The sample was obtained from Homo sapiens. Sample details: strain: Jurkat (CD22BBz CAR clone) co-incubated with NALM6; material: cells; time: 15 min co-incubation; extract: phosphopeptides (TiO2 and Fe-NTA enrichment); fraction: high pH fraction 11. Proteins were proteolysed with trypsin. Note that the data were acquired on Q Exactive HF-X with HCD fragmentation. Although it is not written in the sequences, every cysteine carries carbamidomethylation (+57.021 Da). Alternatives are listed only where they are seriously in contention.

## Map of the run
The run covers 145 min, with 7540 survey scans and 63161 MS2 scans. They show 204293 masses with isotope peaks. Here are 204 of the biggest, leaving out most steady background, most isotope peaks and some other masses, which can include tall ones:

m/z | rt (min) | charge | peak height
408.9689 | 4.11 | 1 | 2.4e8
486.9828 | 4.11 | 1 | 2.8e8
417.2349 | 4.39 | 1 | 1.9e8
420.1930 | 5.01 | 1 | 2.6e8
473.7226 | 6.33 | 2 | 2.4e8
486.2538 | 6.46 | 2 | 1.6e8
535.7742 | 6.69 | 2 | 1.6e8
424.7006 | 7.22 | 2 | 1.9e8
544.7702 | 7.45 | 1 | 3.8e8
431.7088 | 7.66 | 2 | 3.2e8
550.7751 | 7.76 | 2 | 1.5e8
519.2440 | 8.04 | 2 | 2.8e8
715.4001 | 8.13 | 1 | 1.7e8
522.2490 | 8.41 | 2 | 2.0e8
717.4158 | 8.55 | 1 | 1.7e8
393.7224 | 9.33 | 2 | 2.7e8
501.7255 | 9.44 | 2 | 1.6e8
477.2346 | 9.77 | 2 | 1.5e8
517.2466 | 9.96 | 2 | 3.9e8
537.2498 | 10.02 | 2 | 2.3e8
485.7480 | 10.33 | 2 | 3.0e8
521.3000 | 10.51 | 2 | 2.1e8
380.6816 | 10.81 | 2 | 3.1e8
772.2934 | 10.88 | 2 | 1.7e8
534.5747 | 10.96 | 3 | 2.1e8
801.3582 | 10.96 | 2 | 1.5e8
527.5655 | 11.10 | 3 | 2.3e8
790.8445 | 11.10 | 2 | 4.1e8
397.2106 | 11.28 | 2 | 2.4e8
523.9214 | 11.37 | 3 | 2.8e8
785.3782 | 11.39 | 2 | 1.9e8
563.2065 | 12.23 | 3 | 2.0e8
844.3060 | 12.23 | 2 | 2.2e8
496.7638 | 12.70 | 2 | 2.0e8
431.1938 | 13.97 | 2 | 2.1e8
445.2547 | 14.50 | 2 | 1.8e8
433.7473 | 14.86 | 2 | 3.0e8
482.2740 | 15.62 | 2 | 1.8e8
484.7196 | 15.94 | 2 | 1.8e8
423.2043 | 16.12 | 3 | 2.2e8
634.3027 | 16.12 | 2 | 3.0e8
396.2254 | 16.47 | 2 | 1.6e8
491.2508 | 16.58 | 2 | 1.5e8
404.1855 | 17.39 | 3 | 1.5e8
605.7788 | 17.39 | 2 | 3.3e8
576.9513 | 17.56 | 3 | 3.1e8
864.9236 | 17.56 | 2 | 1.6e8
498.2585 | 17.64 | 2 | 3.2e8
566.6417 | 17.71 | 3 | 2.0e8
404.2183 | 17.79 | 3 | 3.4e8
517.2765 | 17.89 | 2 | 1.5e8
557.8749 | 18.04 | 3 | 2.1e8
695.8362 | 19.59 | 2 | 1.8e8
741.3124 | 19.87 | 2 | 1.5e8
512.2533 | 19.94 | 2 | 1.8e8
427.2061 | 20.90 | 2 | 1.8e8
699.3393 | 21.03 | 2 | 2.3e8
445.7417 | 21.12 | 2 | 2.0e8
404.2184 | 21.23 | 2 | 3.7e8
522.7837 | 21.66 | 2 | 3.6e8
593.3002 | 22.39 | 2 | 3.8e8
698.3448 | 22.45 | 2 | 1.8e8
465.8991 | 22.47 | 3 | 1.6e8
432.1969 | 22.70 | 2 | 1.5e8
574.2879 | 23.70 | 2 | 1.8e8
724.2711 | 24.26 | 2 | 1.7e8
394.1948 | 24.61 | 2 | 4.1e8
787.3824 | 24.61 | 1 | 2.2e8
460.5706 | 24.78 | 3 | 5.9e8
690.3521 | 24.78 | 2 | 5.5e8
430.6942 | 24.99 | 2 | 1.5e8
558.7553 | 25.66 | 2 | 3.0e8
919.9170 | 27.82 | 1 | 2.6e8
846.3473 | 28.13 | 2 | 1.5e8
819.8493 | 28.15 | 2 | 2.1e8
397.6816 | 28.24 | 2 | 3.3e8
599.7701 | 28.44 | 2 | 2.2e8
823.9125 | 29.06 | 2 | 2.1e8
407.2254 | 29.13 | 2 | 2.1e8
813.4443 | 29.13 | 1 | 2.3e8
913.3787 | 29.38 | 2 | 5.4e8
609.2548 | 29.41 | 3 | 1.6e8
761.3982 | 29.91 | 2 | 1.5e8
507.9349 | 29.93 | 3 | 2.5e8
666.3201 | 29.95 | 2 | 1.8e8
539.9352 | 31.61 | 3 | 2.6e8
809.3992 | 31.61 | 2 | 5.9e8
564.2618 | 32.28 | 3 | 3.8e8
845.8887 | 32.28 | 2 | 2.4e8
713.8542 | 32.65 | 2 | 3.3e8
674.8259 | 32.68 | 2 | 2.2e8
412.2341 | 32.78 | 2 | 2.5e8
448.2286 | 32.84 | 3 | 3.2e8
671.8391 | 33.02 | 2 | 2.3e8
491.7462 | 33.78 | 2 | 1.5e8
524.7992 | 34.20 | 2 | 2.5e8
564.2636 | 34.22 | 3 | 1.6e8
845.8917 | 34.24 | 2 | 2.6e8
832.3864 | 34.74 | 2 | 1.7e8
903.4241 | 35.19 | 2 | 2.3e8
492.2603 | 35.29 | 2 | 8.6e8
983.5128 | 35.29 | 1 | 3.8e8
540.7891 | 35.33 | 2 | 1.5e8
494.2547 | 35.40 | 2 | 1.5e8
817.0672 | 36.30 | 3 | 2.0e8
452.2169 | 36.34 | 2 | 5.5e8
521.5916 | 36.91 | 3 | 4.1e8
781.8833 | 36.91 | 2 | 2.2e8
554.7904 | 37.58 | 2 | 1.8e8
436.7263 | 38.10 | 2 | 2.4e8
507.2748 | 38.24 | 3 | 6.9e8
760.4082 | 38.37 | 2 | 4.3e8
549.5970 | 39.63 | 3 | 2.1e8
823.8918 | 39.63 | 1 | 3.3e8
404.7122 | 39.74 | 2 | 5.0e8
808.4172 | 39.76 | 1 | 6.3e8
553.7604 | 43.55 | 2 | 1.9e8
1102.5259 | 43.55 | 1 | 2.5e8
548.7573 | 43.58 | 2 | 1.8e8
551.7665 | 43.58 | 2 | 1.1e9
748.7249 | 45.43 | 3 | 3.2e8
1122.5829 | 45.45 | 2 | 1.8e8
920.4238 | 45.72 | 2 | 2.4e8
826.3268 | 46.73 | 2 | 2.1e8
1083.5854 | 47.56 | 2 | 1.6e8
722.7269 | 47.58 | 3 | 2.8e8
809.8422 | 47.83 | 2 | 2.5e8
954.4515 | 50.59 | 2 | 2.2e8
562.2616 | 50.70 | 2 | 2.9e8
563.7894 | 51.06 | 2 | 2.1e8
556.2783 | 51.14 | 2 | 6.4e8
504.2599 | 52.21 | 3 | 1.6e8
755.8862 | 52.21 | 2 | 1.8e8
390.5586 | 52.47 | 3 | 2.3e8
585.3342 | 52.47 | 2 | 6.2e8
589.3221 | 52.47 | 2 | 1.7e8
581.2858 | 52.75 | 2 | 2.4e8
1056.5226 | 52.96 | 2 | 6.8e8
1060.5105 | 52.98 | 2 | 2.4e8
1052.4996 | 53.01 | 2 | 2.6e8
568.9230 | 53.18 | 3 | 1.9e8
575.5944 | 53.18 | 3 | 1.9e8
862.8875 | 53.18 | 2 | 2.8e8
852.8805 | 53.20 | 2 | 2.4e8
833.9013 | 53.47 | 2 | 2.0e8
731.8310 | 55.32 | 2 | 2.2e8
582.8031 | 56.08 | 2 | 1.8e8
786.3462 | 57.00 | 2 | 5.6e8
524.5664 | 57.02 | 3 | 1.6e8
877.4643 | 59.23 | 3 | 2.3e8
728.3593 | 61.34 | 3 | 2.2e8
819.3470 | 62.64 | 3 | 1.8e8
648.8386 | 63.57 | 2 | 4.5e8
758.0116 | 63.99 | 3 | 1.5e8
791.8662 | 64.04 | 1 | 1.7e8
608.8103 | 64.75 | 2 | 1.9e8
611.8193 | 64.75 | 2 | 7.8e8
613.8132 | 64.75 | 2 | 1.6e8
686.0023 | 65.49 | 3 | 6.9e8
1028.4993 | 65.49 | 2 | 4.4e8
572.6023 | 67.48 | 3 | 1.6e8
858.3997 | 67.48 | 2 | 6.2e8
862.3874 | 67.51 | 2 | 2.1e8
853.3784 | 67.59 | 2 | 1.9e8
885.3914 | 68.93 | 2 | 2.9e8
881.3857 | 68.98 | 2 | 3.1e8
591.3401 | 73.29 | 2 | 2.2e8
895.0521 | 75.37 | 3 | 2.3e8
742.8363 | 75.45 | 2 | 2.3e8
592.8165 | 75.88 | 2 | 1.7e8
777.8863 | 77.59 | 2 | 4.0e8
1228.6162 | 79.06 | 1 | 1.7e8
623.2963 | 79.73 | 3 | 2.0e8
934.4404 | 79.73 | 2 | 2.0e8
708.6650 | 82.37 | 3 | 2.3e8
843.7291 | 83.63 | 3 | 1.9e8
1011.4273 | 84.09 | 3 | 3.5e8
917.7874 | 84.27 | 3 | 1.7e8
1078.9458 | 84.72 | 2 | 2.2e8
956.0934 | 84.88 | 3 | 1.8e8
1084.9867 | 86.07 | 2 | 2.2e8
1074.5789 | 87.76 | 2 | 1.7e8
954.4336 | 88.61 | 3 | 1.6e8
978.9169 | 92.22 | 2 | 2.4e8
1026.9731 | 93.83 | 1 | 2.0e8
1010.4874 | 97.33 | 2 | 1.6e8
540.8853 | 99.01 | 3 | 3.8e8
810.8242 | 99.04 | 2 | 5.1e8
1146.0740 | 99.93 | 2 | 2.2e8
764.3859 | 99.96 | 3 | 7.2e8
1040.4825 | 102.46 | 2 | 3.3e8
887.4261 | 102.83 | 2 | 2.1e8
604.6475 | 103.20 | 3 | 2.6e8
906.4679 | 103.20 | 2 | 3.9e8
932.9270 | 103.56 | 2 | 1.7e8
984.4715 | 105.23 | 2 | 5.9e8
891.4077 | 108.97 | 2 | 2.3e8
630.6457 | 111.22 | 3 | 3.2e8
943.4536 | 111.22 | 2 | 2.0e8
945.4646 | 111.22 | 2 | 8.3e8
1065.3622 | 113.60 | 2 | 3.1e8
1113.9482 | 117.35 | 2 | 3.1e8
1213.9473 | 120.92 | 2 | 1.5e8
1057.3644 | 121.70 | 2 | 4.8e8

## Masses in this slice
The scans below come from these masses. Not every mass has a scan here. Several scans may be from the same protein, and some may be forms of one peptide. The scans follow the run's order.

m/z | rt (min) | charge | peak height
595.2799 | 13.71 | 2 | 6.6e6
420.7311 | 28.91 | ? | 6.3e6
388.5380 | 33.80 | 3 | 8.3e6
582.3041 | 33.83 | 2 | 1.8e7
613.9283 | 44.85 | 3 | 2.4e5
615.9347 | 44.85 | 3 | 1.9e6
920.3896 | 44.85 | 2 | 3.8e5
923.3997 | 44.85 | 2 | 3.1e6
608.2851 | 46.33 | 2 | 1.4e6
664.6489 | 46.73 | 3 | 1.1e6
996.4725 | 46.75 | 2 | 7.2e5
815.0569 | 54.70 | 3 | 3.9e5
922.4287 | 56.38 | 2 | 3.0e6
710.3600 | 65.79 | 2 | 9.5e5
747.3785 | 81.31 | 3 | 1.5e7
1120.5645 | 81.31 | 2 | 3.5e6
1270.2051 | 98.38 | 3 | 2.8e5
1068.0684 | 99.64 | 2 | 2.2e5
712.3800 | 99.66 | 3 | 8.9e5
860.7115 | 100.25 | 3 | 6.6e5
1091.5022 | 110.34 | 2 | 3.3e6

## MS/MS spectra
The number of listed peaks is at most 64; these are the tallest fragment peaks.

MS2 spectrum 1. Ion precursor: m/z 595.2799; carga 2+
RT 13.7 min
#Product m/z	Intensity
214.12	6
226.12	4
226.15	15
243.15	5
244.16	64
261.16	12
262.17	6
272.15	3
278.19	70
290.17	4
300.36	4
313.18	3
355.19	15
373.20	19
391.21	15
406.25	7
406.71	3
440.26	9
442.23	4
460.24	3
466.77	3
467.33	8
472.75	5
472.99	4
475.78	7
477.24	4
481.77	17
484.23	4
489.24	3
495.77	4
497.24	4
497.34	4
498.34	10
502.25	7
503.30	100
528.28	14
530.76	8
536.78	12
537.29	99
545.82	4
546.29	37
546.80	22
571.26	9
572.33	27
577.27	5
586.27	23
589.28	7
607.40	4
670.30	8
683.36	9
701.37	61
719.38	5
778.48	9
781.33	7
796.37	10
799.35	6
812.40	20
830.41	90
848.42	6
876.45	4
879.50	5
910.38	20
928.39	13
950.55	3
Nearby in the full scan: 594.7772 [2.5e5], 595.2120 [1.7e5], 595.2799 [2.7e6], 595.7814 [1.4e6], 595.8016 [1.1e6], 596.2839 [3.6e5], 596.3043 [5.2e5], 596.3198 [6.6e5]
Fragment ions:
y2 278.19
y3 406.25
y4 503.30
y5 670.30
y6 799.35
y7 928.39
y8^2 530.76
b2 262.17
b3 391.21
y2-NH3 261.16
y5-H3PO4 572.33
y6-H3PO4 701.37
y6-H2O 781.33
y7-H3PO4 830.41
y7-H2O 910.38
y8-H3PO4^2 481.77
b2-H2O 244.16
b3-H2O 373.20
b4-H2O 502.25
b5-H3PO4 589.28
parent-H3PO4^2 546.29
parent-H2O^2 586.27
int. PQ 226.12
Ranked matches: {"EK[+4.0251]EES[+79.9663]PQPR[+6.0201]": "99%"}
Source protein: Protein CUSTOS (CUSTOS, Q96C57)

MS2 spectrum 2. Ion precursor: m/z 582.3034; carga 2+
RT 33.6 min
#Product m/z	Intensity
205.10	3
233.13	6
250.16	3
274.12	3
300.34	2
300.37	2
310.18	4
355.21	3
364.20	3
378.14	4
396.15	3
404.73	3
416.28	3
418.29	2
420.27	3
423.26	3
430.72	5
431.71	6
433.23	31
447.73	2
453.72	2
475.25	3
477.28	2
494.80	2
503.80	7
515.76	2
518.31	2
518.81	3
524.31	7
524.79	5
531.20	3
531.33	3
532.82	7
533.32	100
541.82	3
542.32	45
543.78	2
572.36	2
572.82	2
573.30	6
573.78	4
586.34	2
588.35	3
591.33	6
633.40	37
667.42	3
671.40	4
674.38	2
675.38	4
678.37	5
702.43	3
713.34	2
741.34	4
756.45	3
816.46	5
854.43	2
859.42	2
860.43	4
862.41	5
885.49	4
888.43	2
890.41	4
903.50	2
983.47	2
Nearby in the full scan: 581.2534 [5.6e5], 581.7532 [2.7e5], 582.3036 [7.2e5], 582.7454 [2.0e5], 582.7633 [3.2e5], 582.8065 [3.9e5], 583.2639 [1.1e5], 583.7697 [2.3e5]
Fragment ions:
y2 310.18
y3 423.26
y5 633.40
b2 250.16
b3 364.20
b4 531.20
b6 741.34
b7 854.43
b8 983.47
y6-H3PO4 702.43
y7-H3PO4 816.46
b2-NH3 233.13
b4-H3PO4 433.23
b7-H3PO4 756.45
b8-H3PO4 885.49
a6 713.34
parent-H3PO4^2 533.32
parent-H2O^2 573.30
int. S[+79.9663]PL 378.14
Ranked matches: {"SR[+6.0201]NS[+79.9663]PLLER[+6.0201]": "99%"}
Source protein: Serine/threonine-protein kinase MARK2 (MARK2, Q7KZI7)

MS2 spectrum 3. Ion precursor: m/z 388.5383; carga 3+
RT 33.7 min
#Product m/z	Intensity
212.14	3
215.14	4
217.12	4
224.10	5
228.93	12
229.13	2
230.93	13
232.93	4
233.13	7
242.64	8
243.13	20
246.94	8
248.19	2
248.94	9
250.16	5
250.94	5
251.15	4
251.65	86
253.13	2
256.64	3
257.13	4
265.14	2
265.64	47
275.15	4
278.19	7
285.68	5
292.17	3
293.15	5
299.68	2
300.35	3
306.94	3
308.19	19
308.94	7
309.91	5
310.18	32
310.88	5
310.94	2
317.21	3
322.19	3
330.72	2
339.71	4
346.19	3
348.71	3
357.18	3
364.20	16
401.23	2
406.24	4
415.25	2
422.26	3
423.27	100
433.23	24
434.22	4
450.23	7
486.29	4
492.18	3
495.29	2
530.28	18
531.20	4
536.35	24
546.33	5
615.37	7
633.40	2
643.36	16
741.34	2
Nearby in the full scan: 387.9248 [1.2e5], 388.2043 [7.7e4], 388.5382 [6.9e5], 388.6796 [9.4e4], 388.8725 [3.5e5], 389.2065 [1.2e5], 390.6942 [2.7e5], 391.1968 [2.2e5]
Same neutral mass as scan 2, in a different charge state and at about the same time. The peaks in common include scan 2's b2, b3, b4, b6, y2, y3 and y5.
Fragment ions:
y2 310.18
y3 423.27
y3^2 212.14
y4 536.35
y5 633.40
y5^2 317.21
b2 250.16
b3 364.20
b4 531.20
b6 741.34
y2-H2O 292.17
y2-NH3 293.15
y3-NH3 406.24
b2-NH3 233.13
b3-H2O 346.19
b4-H3PO4 433.23
b4-H3PO4^2 217.12
b5-H3PO4 530.28
b5-H3PO4^2 265.64
b6-H3PO4 643.36
b6-H3PO4^2 322.19
int. LE-CO 215.14
int. LE 243.13
int. NS[+79.9663]PL 492.18
Ranked matches: {"SR[+6.0201]NS[+79.9663]PLLER[+6.0201]": "99%"}
Source protein: Serine/threonine-protein kinase MARK2 (MARK2, Q7KZI7)

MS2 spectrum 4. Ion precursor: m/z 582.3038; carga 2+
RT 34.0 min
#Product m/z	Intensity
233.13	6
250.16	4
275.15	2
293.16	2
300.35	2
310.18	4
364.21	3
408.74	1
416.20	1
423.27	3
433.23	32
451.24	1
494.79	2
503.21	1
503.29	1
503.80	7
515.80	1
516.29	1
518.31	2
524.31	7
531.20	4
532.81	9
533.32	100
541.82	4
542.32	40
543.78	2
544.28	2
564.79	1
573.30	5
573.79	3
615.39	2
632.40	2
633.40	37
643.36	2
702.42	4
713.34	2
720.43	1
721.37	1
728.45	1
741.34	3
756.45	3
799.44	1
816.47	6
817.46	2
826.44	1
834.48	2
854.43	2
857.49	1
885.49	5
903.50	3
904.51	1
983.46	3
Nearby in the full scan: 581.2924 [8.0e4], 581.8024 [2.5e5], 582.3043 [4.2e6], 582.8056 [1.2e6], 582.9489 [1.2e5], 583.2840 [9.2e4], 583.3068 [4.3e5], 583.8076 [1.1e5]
The same neutral mass as scan 3, at another charge and at about the same time. Recurring here: scan 3's b2, b3, b4, b6, y2, y3 and y5.
Fragment ions:
y2 310.18
y3 423.27
y5 633.40
b2 250.16
b3 364.21
b4 531.20
b6 741.34
b7 854.43
b8 983.46
y2-NH3 293.16
y6-H3PO4 702.42
y7-H3PO4 816.47
y7-H3PO4^2 408.74
b2-NH3 233.13
b4-H3PO4 433.23
b6-H3PO4 643.36
b7-H3PO4 756.45
b8-H3PO4 885.49
a4 503.21
a6 713.34
parent-H3PO4^2 533.32
parent-H2O^2 573.30
parent-NH3^2 573.79
Ranked matches: {"SR[+6.0201]NS[+79.9663]PLLER[+6.0201]": "99%"}
Source protein: Serine/threonine-protein kinase MARK2 (MARK2, Q7KZI7)

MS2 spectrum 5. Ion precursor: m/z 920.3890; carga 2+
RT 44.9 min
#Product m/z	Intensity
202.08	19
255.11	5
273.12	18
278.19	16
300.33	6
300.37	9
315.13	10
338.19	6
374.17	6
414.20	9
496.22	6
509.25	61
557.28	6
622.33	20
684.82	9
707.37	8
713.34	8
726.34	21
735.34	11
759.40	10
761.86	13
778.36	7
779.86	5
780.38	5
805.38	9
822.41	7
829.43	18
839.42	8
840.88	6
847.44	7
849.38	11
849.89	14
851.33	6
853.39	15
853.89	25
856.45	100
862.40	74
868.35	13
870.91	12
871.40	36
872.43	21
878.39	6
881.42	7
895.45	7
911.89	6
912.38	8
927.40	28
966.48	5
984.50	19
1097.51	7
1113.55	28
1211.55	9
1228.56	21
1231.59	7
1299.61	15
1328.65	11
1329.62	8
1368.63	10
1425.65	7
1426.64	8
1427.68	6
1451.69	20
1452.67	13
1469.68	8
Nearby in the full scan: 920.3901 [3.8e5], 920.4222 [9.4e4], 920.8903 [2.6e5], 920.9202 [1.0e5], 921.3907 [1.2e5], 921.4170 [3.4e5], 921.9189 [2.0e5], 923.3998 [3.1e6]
Fragment ions:
y2 338.19
y4 509.25
y5 622.33
y6 759.40
y7 856.45
y8 984.50
y9 1113.55
y9^2 557.28
y10 1228.56
y11 1299.61
b2 202.08
b3 273.12
b4 374.17
y7-NH3 839.42
y10-NH3 1211.55
y12-H3PO4 1368.63
y12-H3PO4^2 684.82
y13-H3PO4 1469.68
y13-H3PO4^2 735.34
b3-H2O 255.11
parent-H3PO4^2 871.40
parent-NH3^2 911.89
parent-NH3^2 13C 912.38
Ranked matches: {"NSATS[+79.9663]ADEQPHIGNYR": "99%"}
Source protein: Serine/threonine-protein kinase MARK2 (MARK2, Q7KZI7)

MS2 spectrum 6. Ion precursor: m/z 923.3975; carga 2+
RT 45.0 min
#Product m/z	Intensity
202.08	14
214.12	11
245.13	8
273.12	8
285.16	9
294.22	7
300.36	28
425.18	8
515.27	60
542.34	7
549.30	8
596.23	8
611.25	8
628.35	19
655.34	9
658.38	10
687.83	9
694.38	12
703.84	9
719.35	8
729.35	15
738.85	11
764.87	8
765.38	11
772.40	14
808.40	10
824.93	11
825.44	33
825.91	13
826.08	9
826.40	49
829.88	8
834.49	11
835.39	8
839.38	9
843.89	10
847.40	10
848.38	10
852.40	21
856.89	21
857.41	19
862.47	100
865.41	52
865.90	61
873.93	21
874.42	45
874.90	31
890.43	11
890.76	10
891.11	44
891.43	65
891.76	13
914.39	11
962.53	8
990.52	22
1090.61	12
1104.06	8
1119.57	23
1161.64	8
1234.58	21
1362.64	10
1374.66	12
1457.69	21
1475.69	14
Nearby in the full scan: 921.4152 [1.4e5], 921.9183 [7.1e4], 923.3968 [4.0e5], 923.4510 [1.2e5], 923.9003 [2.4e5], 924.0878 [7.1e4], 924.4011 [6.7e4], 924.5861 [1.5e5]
Compared with scan 5, the neutral mass is about 6.02 Da heavier. Shared peaks include that scan's b2 and b3. Shifted by that mass: that scan's y4 to 515.27, y5 to 628.35, y7 to 862.47, y8 to 990.52, y9 to 1119.57.
Fragment ions:
y4 515.27
y5 628.35
y7 862.47
y8 990.52
y9 1119.57
b2 202.08
b3 273.12
y12-H3PO4 1374.66
y12-H3PO4^2 687.83
a3 245.13
parent-H2O^2 914.39
int. IGN 285.16
Ranked matches: {"NSATS[+79.9663]ADEQPHIGNYR[+6.0201]": "90%", "NSAT[+79.9663]SADEQPHIGNYR[+6.0201]": "5%"}
Source protein: Serine/threonine-protein kinase MARK2 (MARK2, Q7KZI7)

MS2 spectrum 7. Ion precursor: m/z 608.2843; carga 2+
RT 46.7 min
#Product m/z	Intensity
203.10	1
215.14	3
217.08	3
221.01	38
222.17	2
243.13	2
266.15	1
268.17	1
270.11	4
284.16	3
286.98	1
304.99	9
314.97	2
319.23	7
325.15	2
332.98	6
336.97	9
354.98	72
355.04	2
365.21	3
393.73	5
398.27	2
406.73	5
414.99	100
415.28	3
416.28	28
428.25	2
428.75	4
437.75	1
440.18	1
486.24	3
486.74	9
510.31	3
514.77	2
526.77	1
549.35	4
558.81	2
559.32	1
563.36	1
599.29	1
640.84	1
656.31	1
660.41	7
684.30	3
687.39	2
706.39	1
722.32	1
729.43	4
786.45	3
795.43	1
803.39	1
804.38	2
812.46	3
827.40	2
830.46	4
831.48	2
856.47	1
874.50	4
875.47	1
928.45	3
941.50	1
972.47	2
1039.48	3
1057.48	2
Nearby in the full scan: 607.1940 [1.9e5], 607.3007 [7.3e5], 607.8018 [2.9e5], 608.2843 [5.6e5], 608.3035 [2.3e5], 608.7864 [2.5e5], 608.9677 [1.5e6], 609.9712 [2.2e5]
Fragment ions:
y2 222.17
y3 319.23
y4 416.28
y5 563.36
y6 660.41
y7 827.40
y8 928.45
y9 1057.48
y4-H2O 398.27
y7-H3PO4 729.43
y7-H3PO4^2 365.21
y8-H3PO4 830.46
y9-H2O 1039.48
b3-H2O 270.11
parent-H2O^2 599.29
Ranked matches: {"ASETS[+79.9663]PFPPAK[+4.0251]": "99%"}
Source protein: Protein CUSTOS (CUSTOS, Q96C57)

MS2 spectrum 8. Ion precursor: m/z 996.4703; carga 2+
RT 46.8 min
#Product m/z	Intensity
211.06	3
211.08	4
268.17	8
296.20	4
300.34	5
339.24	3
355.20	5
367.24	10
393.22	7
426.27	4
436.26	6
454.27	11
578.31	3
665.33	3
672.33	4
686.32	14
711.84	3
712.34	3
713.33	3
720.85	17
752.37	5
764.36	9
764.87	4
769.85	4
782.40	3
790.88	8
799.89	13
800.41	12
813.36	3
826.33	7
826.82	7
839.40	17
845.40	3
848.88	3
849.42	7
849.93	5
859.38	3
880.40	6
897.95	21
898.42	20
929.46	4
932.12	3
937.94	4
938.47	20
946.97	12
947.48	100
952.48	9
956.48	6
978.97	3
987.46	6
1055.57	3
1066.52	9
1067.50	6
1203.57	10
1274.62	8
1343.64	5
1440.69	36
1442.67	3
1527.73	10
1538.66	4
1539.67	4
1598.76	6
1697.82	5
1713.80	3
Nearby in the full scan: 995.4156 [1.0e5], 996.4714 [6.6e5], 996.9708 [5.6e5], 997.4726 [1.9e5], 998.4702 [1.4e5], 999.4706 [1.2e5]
Fragment ions:
y3 393.22
y6 578.31
y7 665.33
y8 752.37
y9 839.40
y10 952.48
y11 1066.52
y12 1203.57
y13 1274.62
y15 1538.66
y15^2 769.85
y16^2 813.36
y18^2 898.42
b3 296.20
b4 367.24
b5 454.27
b18^2 848.88
y14-H3PO4 1343.64
y14-H3PO4^2 672.33
y15-H3PO4 1440.69
y15-H3PO4^2 720.85
y16-H3PO4 1527.73
y16-H3PO4^2 764.36
y17-H3PO4 1598.76
y18-H3PO4 1697.82
y18-H3PO4^2 849.42
y19-H3PO4^2 897.95
y19-H2O^2 937.94
b5-H2O 436.26
b11-H3PO4 1055.57
b18-H3PO4^2 799.89
b19-H3PO4 1713.80
a4 339.24
a5 426.27
parent-H3PO4^2 947.48
parent-H2O^2 987.46
int. PVA 268.17
int. PVAS 355.20
y15 13C 1539.67
Ranked matches: {"VPVASPS[+79.9663]AHNISSSGGAPDR[+6.0201]": "99%"}
Source protein: Serine/threonine-protein kinase MARK2 (MARK2, Q7KZI7)

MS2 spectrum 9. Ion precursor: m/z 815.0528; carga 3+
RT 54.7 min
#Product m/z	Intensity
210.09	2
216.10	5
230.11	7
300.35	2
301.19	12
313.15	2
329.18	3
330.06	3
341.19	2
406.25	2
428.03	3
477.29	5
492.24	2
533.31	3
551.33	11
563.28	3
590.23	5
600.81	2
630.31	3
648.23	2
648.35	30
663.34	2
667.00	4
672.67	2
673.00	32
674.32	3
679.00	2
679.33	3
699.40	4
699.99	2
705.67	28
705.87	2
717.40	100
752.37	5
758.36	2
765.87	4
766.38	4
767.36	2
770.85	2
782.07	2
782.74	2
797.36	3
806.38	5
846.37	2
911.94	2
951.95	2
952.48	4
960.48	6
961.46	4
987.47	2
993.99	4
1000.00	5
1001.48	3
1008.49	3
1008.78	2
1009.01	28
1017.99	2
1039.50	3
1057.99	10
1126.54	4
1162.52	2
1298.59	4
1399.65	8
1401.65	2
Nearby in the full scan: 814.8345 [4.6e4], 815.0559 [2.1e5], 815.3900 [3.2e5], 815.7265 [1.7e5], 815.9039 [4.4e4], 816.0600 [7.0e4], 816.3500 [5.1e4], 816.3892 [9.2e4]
Fragment ions:
y3 406.25
y4 477.29
y10^2 600.81
y18^2 1057.99
b3 216.10
b4 329.18
y8-NH3 987.47
y16-H3PO4^2 911.94
y17-H3PO4^2 960.48
y18-H3PO4^2 1009.01
a4 301.19
Ranked matches: {"ASGLPPTESNCEVPR[+6.0201]PS[+79.9663]TAPQR[+6.0201]": "50%", "ASGLPPTESNCEVPR[+6.0201]PST[+79.9663]APQR[+6.0201]": "30%", "ASGLPPTES[+79.9663]NCEVPR[+6.0201]PSTAPQR[+6.0201]": "5%", "other": "15%"}
Source protein: Serine/threonine-protein kinase MARK2 (MARK2, Q7KZI7)

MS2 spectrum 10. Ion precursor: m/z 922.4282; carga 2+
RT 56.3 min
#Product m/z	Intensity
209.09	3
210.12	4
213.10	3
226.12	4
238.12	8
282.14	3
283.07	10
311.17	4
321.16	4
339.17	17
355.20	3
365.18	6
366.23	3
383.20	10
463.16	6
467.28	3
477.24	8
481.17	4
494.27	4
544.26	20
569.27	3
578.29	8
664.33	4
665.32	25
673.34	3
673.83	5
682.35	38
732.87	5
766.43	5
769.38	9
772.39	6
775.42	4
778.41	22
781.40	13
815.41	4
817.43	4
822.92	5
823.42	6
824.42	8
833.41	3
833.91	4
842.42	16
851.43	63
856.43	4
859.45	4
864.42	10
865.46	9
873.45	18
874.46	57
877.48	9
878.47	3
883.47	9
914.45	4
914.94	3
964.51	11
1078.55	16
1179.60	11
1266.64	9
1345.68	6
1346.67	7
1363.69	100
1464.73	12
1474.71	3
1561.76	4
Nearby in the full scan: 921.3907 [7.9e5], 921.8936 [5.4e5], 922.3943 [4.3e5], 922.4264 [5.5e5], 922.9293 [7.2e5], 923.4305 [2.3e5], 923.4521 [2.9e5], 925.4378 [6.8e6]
Fragment ions:
y4 477.24
y5 578.29
y6 665.32
y7 778.41
y8 877.48
y9 964.51
y10 1078.55
y11 1179.60
y12 1266.64
y13 1363.69
y13^2 682.35
y14 1464.73
y14^2 732.87
y15^2 781.40
b2 283.07
b4 481.17
y13-H2O 1345.68
y13-NH3 1346.67
y13-H2O^2 673.34
y13-NH3^2 673.83
y15-H2O^2 772.39
b3-H3PO4 282.14
b4-H3PO4 383.20
b4-H2O 463.16
Ranked matches: {"TT[+79.9663]PTPSTNSVLSTSTNR": "85%", "T[+79.9663]TPTPSTNSVLSTSTNR": "15%"}
Source protein: Serine/threonine-protein kinase MARK2 (MARK2, Q7KZI7)

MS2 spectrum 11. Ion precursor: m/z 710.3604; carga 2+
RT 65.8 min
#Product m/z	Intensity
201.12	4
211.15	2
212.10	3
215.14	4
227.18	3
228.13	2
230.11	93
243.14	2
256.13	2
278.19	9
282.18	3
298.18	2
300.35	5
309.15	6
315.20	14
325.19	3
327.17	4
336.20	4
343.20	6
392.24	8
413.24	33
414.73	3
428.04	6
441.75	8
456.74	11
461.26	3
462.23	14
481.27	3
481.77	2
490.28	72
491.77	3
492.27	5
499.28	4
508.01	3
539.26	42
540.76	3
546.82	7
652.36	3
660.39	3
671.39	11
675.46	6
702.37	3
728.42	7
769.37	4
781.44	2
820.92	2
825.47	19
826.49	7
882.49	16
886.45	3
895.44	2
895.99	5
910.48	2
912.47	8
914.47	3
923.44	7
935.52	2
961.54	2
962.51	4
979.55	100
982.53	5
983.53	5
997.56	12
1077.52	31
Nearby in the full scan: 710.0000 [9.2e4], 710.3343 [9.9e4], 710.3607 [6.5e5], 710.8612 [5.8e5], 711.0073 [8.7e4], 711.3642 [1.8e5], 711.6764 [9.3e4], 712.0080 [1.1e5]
Fragment ions:
y2 278.19
y3 392.24
y6 769.37
y8 923.44
y8^2 462.23
y10 1077.52
y10^2 539.26
b3 230.11
b4 343.20
y4-H3PO4 461.26
y6-H3PO4 671.39
y7-H3PO4 728.42
y8-H3PO4 825.47
y8-H3PO4^2 413.24
y9-H3PO4 882.49
y9-H3PO4^2 441.75
y10-H3PO4 979.55
y10-H3PO4^2 490.28
y11-H3PO4^2 546.82
b3-H2O 212.10
b4-H2O 325.19
a4 315.20
int. LP 211.15
int. ALP 282.18
int. PGPG 309.15
Ranked matches: {"TGALPGPGPLS[+79.9663]NPR[+6.0201]": "99%"}
Source protein: Decreased expression in renal and prostate cancer protein (DERPC, P0CG12)

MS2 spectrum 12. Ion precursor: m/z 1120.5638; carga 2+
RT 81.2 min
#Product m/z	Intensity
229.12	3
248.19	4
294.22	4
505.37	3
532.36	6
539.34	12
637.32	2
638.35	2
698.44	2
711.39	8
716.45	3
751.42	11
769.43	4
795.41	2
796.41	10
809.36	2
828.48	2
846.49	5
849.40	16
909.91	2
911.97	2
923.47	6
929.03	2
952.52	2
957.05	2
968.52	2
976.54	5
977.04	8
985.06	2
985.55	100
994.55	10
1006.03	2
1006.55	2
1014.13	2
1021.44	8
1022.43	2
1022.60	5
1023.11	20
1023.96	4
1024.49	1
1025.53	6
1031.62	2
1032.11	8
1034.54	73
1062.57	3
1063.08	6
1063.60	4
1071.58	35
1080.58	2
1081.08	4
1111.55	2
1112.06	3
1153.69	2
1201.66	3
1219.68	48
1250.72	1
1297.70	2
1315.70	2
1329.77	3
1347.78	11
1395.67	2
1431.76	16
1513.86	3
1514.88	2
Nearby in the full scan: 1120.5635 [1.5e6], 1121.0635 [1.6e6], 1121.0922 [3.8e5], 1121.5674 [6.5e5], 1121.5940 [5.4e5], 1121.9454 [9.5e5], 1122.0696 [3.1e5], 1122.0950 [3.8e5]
Fragment ions:
y2 294.22
y5 638.35
y9 952.52
y12 1219.68
y14 1431.76
y19^2 1034.54
b7 809.36
b9 1021.44
y12-H2O 1201.66
y19-H3PO4^2 985.55
y19-H2O^2 1025.53
b7-H3PO4 711.39
b9-H3PO4 923.47
b17-H3PO4^2 796.41
parent-H3PO4^2 1071.58
parent-H2O^2 1111.55
int. PPR[+6.0201]LS[+79.9663] 637.32
Ranked matches: {"GDPPR[+6.0201]LS[+79.9663]PDPVAGSAVSQELR[+6.0201]": "90%"}
Source protein: Telomerase Cajal body protein 1 (WRAP53, Q9BUR4)

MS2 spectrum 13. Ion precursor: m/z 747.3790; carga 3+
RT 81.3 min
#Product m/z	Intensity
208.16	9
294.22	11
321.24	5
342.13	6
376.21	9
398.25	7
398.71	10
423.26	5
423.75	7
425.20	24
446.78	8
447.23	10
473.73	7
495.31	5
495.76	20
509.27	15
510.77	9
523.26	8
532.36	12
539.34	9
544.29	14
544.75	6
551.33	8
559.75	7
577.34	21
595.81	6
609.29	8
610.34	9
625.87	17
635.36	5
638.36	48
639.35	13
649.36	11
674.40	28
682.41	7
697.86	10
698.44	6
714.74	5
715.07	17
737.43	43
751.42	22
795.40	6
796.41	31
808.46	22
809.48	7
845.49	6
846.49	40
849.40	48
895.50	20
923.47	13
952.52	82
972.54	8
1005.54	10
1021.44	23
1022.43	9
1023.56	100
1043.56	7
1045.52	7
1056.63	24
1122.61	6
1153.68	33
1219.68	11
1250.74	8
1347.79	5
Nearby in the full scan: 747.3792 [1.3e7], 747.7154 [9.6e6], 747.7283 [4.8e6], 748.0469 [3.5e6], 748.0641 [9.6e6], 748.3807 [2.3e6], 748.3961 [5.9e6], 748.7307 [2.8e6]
The same neutral mass as scan 12, in a different charge state and at about the same time. Shared peaks include scan 12's b9, y2, y5, y9 and y12.
Fragment ions:
y2 294.22
y3 423.26
y4 551.33
y5 638.36
y6 737.43
y7 808.46
y8 895.50
y9 952.52
y10 1023.56
y11 1122.61
y12 1219.68
y12^2 610.34
b9 1021.44
b10^2 559.75
b11^2 609.29
y10-H2O 1005.54
b9-H3PO4 923.47
b10-H3PO4^2 510.77
b17-H3PO4^2 796.41
Ranked matches: {"GDPPR[+6.0201]LS[+79.9663]PDPVAGSAVSQELR[+6.0201]": "99%"}
Source protein: Telomerase Cajal body protein 1 (WRAP53, Q9BUR4)

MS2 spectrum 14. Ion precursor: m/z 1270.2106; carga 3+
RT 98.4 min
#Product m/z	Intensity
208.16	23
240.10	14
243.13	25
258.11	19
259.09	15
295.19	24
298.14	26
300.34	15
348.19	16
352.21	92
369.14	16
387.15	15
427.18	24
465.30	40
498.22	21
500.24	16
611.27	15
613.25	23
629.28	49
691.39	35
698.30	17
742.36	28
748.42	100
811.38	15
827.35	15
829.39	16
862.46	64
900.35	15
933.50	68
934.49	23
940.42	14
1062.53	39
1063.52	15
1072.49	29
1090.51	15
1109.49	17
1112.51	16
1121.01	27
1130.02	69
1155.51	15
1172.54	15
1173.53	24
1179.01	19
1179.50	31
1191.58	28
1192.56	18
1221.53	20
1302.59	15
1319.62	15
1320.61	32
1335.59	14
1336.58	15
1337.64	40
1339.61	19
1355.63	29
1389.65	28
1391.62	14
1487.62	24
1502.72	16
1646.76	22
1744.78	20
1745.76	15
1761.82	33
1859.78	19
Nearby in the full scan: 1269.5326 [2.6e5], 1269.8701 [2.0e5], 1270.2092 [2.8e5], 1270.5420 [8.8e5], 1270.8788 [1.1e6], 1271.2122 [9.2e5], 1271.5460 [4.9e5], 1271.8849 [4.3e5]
Fragment ions:
y2 208.16
y3 295.19
y4 352.21
y5 465.30
y7 691.39
y8 748.42
y9 862.46
y10 933.50
y11 1062.53
y12 1191.58
y13 1320.61
y14 1487.62
y17 1744.78
b2 243.13
b4 500.24
b5 629.28
b6 742.36
b7 829.39
b9 1072.49
b10 1173.53
y14-H3PO4 1389.65
y15-H3PO4 1502.72
b5-H2O 611.27
b7-H2O 811.38
b8-H2O 940.42
b10-H2O 1155.51
b12-H3PO4 1355.63
int. EQ-H2O 240.10
int. EQ 258.11
int. EE 259.09
int. PAE 298.14
int. EEQ-H2O 369.14
int. EEQ 387.15
int. PAEE 427.18
int. PAEEA 498.22
Ranked matches: {"IEEQELSENTS[+79.9663]LPAEEANGSLS[+79.9663]EEEANGPELGSGK[+4.0251]": "80%", "IEEQELSENTSLPAEEANGS[+79.9663]LS[+79.9663]EEEANGPELGSGK[+4.0251]": "15%"}
Source protein: Telomerase Cajal body protein 1 (WRAP53, Q9BUR4)

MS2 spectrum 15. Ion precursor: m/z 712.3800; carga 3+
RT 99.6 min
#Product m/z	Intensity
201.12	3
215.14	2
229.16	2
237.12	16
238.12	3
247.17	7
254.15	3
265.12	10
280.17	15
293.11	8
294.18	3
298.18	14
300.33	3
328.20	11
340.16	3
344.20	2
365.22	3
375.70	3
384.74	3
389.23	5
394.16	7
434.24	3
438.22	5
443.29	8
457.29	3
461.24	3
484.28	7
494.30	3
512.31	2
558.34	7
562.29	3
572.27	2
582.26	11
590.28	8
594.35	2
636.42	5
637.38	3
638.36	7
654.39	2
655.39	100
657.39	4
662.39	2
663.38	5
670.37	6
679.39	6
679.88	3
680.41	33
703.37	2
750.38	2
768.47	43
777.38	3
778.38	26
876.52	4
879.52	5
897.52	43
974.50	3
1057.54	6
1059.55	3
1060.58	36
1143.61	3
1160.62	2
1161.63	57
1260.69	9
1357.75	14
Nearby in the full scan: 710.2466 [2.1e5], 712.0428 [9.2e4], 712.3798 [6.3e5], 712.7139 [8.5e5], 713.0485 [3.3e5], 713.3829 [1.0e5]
Fragment ions:
y2 344.20
y3 457.29
y4 558.34
y5 655.39
y5^2 328.20
y6 768.47
y6^2 384.74
y7 897.52
y8 1060.58
y9 1161.63
y10 1260.69
y11 1357.75
b2 247.17
b5 582.26
b6^2 340.16
b7 778.38
b8^2 438.22
b9 974.50
y5-H2O 637.38
y5-NH3 638.36
y9-H2O 1143.61
y11-H2O^2 670.37
b2-H2O 229.16
b5-H3PO4 484.28
b7-H3PO4 680.41
b8-H3PO4^2 389.23
b9-H3PO4 876.52
b10-H2O 1057.54
a7 750.38
int. VT 201.12
int. TL 215.14
int. TY-CO 237.12
int. TY 265.12
int. PVT-H2O 280.17
int. YE 293.11
int. PVP 294.18
int. PVT 298.18
int. PAPV 365.22
int. TYE 394.16
int. PVTY 461.24
int. PVPVT 494.30
int. PVTYE 590.28
Ranked matches: {"NK[+4.0251]S[+79.9663]PAPVPVTYELPTLYR[+6.0201]": "99%"}
Source protein: Isoform 3 of Breast carcinoma-amplified sequence 4 (BCAS4, Q8TDM0-3)

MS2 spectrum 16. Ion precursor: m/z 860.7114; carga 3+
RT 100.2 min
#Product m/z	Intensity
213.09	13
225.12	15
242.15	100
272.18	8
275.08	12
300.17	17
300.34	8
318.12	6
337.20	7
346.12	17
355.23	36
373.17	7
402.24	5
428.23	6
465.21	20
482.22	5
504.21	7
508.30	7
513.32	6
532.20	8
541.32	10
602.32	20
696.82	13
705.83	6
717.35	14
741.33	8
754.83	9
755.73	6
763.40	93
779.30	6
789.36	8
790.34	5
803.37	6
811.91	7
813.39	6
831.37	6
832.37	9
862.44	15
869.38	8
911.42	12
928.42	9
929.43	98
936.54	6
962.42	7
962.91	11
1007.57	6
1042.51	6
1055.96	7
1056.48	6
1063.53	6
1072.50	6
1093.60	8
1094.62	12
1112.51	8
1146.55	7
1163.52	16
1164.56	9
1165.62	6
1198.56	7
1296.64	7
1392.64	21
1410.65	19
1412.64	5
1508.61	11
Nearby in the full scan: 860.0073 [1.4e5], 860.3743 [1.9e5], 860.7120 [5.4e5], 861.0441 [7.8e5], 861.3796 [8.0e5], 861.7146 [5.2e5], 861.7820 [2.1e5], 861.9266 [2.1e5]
Fragment ions:
y3 337.20
y5 602.32
y6 717.35
y7 832.37
y8 929.43
y8^2 465.21
y9 1042.51
y13 1508.61
y13^2 754.83
y14^2 790.34
b2 242.15
b3 355.23
b4 541.32
b9 1072.50
y8-H2O 911.42
y10-NH3 1112.51
y11-H3PO4 1198.56
y13-H3PO4 1410.65
y13-H3PO4^2 705.83
y14-H3PO4^2 741.33
b2-NH3 225.12
a4 513.32
int. PD 213.09
int. LW-CO 272.18
int. CGG 275.08
int. LW 300.17
int. CGGA 346.12
int. WW 373.17
int. QLW 428.23
Ranked matches: {"LQLWWCGGAPDS[+79.9663]SIPDDHQGEK[+4.0251]": "55%", "LQLWWCGGAPDSS[+79.9663]IPDDHQGEK[+4.0251]": "40%"}
Source protein: Telomerase Cajal body protein 1 (WRAP53, Q9BUR4)

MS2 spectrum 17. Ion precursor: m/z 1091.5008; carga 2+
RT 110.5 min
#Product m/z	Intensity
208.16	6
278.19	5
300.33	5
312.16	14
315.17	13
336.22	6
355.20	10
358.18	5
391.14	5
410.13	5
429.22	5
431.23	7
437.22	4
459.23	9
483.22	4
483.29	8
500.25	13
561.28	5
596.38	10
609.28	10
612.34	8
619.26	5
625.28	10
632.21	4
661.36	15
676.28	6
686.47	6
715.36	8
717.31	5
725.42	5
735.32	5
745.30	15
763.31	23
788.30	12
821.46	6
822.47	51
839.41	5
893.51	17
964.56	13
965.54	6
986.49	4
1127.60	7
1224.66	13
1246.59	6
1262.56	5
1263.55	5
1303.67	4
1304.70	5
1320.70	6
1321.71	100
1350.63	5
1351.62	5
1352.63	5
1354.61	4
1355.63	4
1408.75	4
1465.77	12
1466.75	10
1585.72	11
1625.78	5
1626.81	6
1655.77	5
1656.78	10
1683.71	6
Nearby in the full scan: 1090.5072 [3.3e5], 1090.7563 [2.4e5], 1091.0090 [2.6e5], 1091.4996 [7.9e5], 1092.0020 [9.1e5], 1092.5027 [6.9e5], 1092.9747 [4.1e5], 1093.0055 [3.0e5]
Fragment ions:
y2 208.16
y3 336.22
y4 483.29
y5 596.38
y6 725.42
y7 822.47
y8 893.51
y9 964.56
y10 1127.60
y11 1224.66
y12 1321.71
y12^2 661.36
y13 1408.75
y14 1465.77
y15 1625.78
b3 410.13
y12-NH3 1304.70
b3-H3PO4 312.16
b4-H3PO4 459.23
b5-H3PO4 619.26
b6-H3PO4 676.28
b7-H3PO4 763.31
b12-H3PO4 1262.56
int. PPY 358.18
int. PPYA 429.22
int. PPYAA 500.25
Ranked matches: {"LDT[+79.9663]FCGSPPYAAPELFQGK[+4.0251]": "99%"}
Source protein: Serine/threonine-protein kinase MARK2 (MARK2, Q7KZI7) (or a close relative)

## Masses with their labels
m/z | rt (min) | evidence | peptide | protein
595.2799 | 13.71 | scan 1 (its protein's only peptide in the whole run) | EK[+4.0251]EES[+79.9663]PQPR[+6.0201] | CUSTOS (rests on one peptide)
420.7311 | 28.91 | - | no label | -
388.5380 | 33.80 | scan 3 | SR[+6.0201]NS[+79.9663]PLLER[+6.0201] | MARK2
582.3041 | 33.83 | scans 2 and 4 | SR[+6.0201]NS[+79.9663]PLLER[+6.0201] | MARK2
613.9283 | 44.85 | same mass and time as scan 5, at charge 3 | NSATS[+79.9663]ADEQPHIGNYR | MARK2
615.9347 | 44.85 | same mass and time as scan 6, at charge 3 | NSATS[+79.9663]ADEQPHIGNYR[+6.0201] (site uncertain) | MARK2
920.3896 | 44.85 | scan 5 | NSATS[+79.9663]ADEQPHIGNYR | MARK2
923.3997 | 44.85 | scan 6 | NSATS[+79.9663]ADEQPHIGNYR[+6.0201] (site uncertain) | MARK2
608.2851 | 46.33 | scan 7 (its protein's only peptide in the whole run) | ASETS[+79.9663]PFPPAK[+4.0251] | CUSTOS (rests on one peptide)
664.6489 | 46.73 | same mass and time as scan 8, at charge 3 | VPVASPS[+79.9663]AHNISSSGGAPDR[+6.0201] | MARK2
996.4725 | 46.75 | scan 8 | VPVASPS[+79.9663]AHNISSSGGAPDR[+6.0201] | MARK2
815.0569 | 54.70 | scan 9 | ASGLPPTESNCEVPR[+6.0201]PS[+79.9663]TAPQR[+6.0201] (site uncertain) | MARK2
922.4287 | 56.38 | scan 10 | TT[+79.9663]PTPSTNSVLSTSTNR (site uncertain) | MARK2
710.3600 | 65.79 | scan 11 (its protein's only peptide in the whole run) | TGALPGPGPLS[+79.9663]NPR[+6.0201] | DERPC (rests on one peptide)
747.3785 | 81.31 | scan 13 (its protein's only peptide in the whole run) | GDPPR[+6.0201]LS[+79.9663]PDPVAGSAVSQELR[+6.0201] | WRAP53 (rests on one peptide)
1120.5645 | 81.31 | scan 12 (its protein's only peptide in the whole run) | GDPPR[+6.0201]LS[+79.9663]PDPVAGSAVSQELR[+6.0201] | WRAP53 (rests on one peptide)
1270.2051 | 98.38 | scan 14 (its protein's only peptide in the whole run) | IEEQELSENTS[+79.9663]LPAEEANGSLS[+79.9663]EEEANGPELGSGK[+4.0251] (site uncertain) | WRAP53 (rests on one peptide)
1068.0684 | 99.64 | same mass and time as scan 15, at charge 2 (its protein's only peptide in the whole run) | NK[+4.0251]S[+79.9663]PAPVPVTYELPTLYR[+6.0201] | BCAS4 (rests on one peptide)
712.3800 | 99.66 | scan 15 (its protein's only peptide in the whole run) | NK[+4.0251]S[+79.9663]PAPVPVTYELPTLYR[+6.0201] | BCAS4 (rests on one peptide)
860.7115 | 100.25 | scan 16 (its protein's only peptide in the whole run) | LQLWWCGGAPDS[+79.9663]SIPDDHQGEK[+4.0251] (site uncertain) | WRAP53 (rests on one peptide)
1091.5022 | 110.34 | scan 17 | LDT[+79.9663]FCGSPPYAAPELFQGK[+4.0251] | MARK2 (or a close relative)

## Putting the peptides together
- Scans 1 and 7: 2 peptides of Protein CUSTOS (CUSTOS, Q96C57). These scans cover residues 134-142 and 244-254 of its 262 residues.
- Scans 2, 3, 4, 5, 6, 8, 9, 10 and 17: 6 peptides of Serine/threonine-protein kinase MARK2 (MARK2, Q7KZI7). These scans cover residues 39-54, 206-224, 466-491 and 543-584 of its 788 residues. 1 of the peptides could also come from a close relative.
- Scans 12, 13, 14 and 16: 3 peptides of Telomerase Cajal body protein 1 (WRAP53, Q9BUR4). These scans cover residues 48-68, 93-127 and 514-535 of its 548 residues.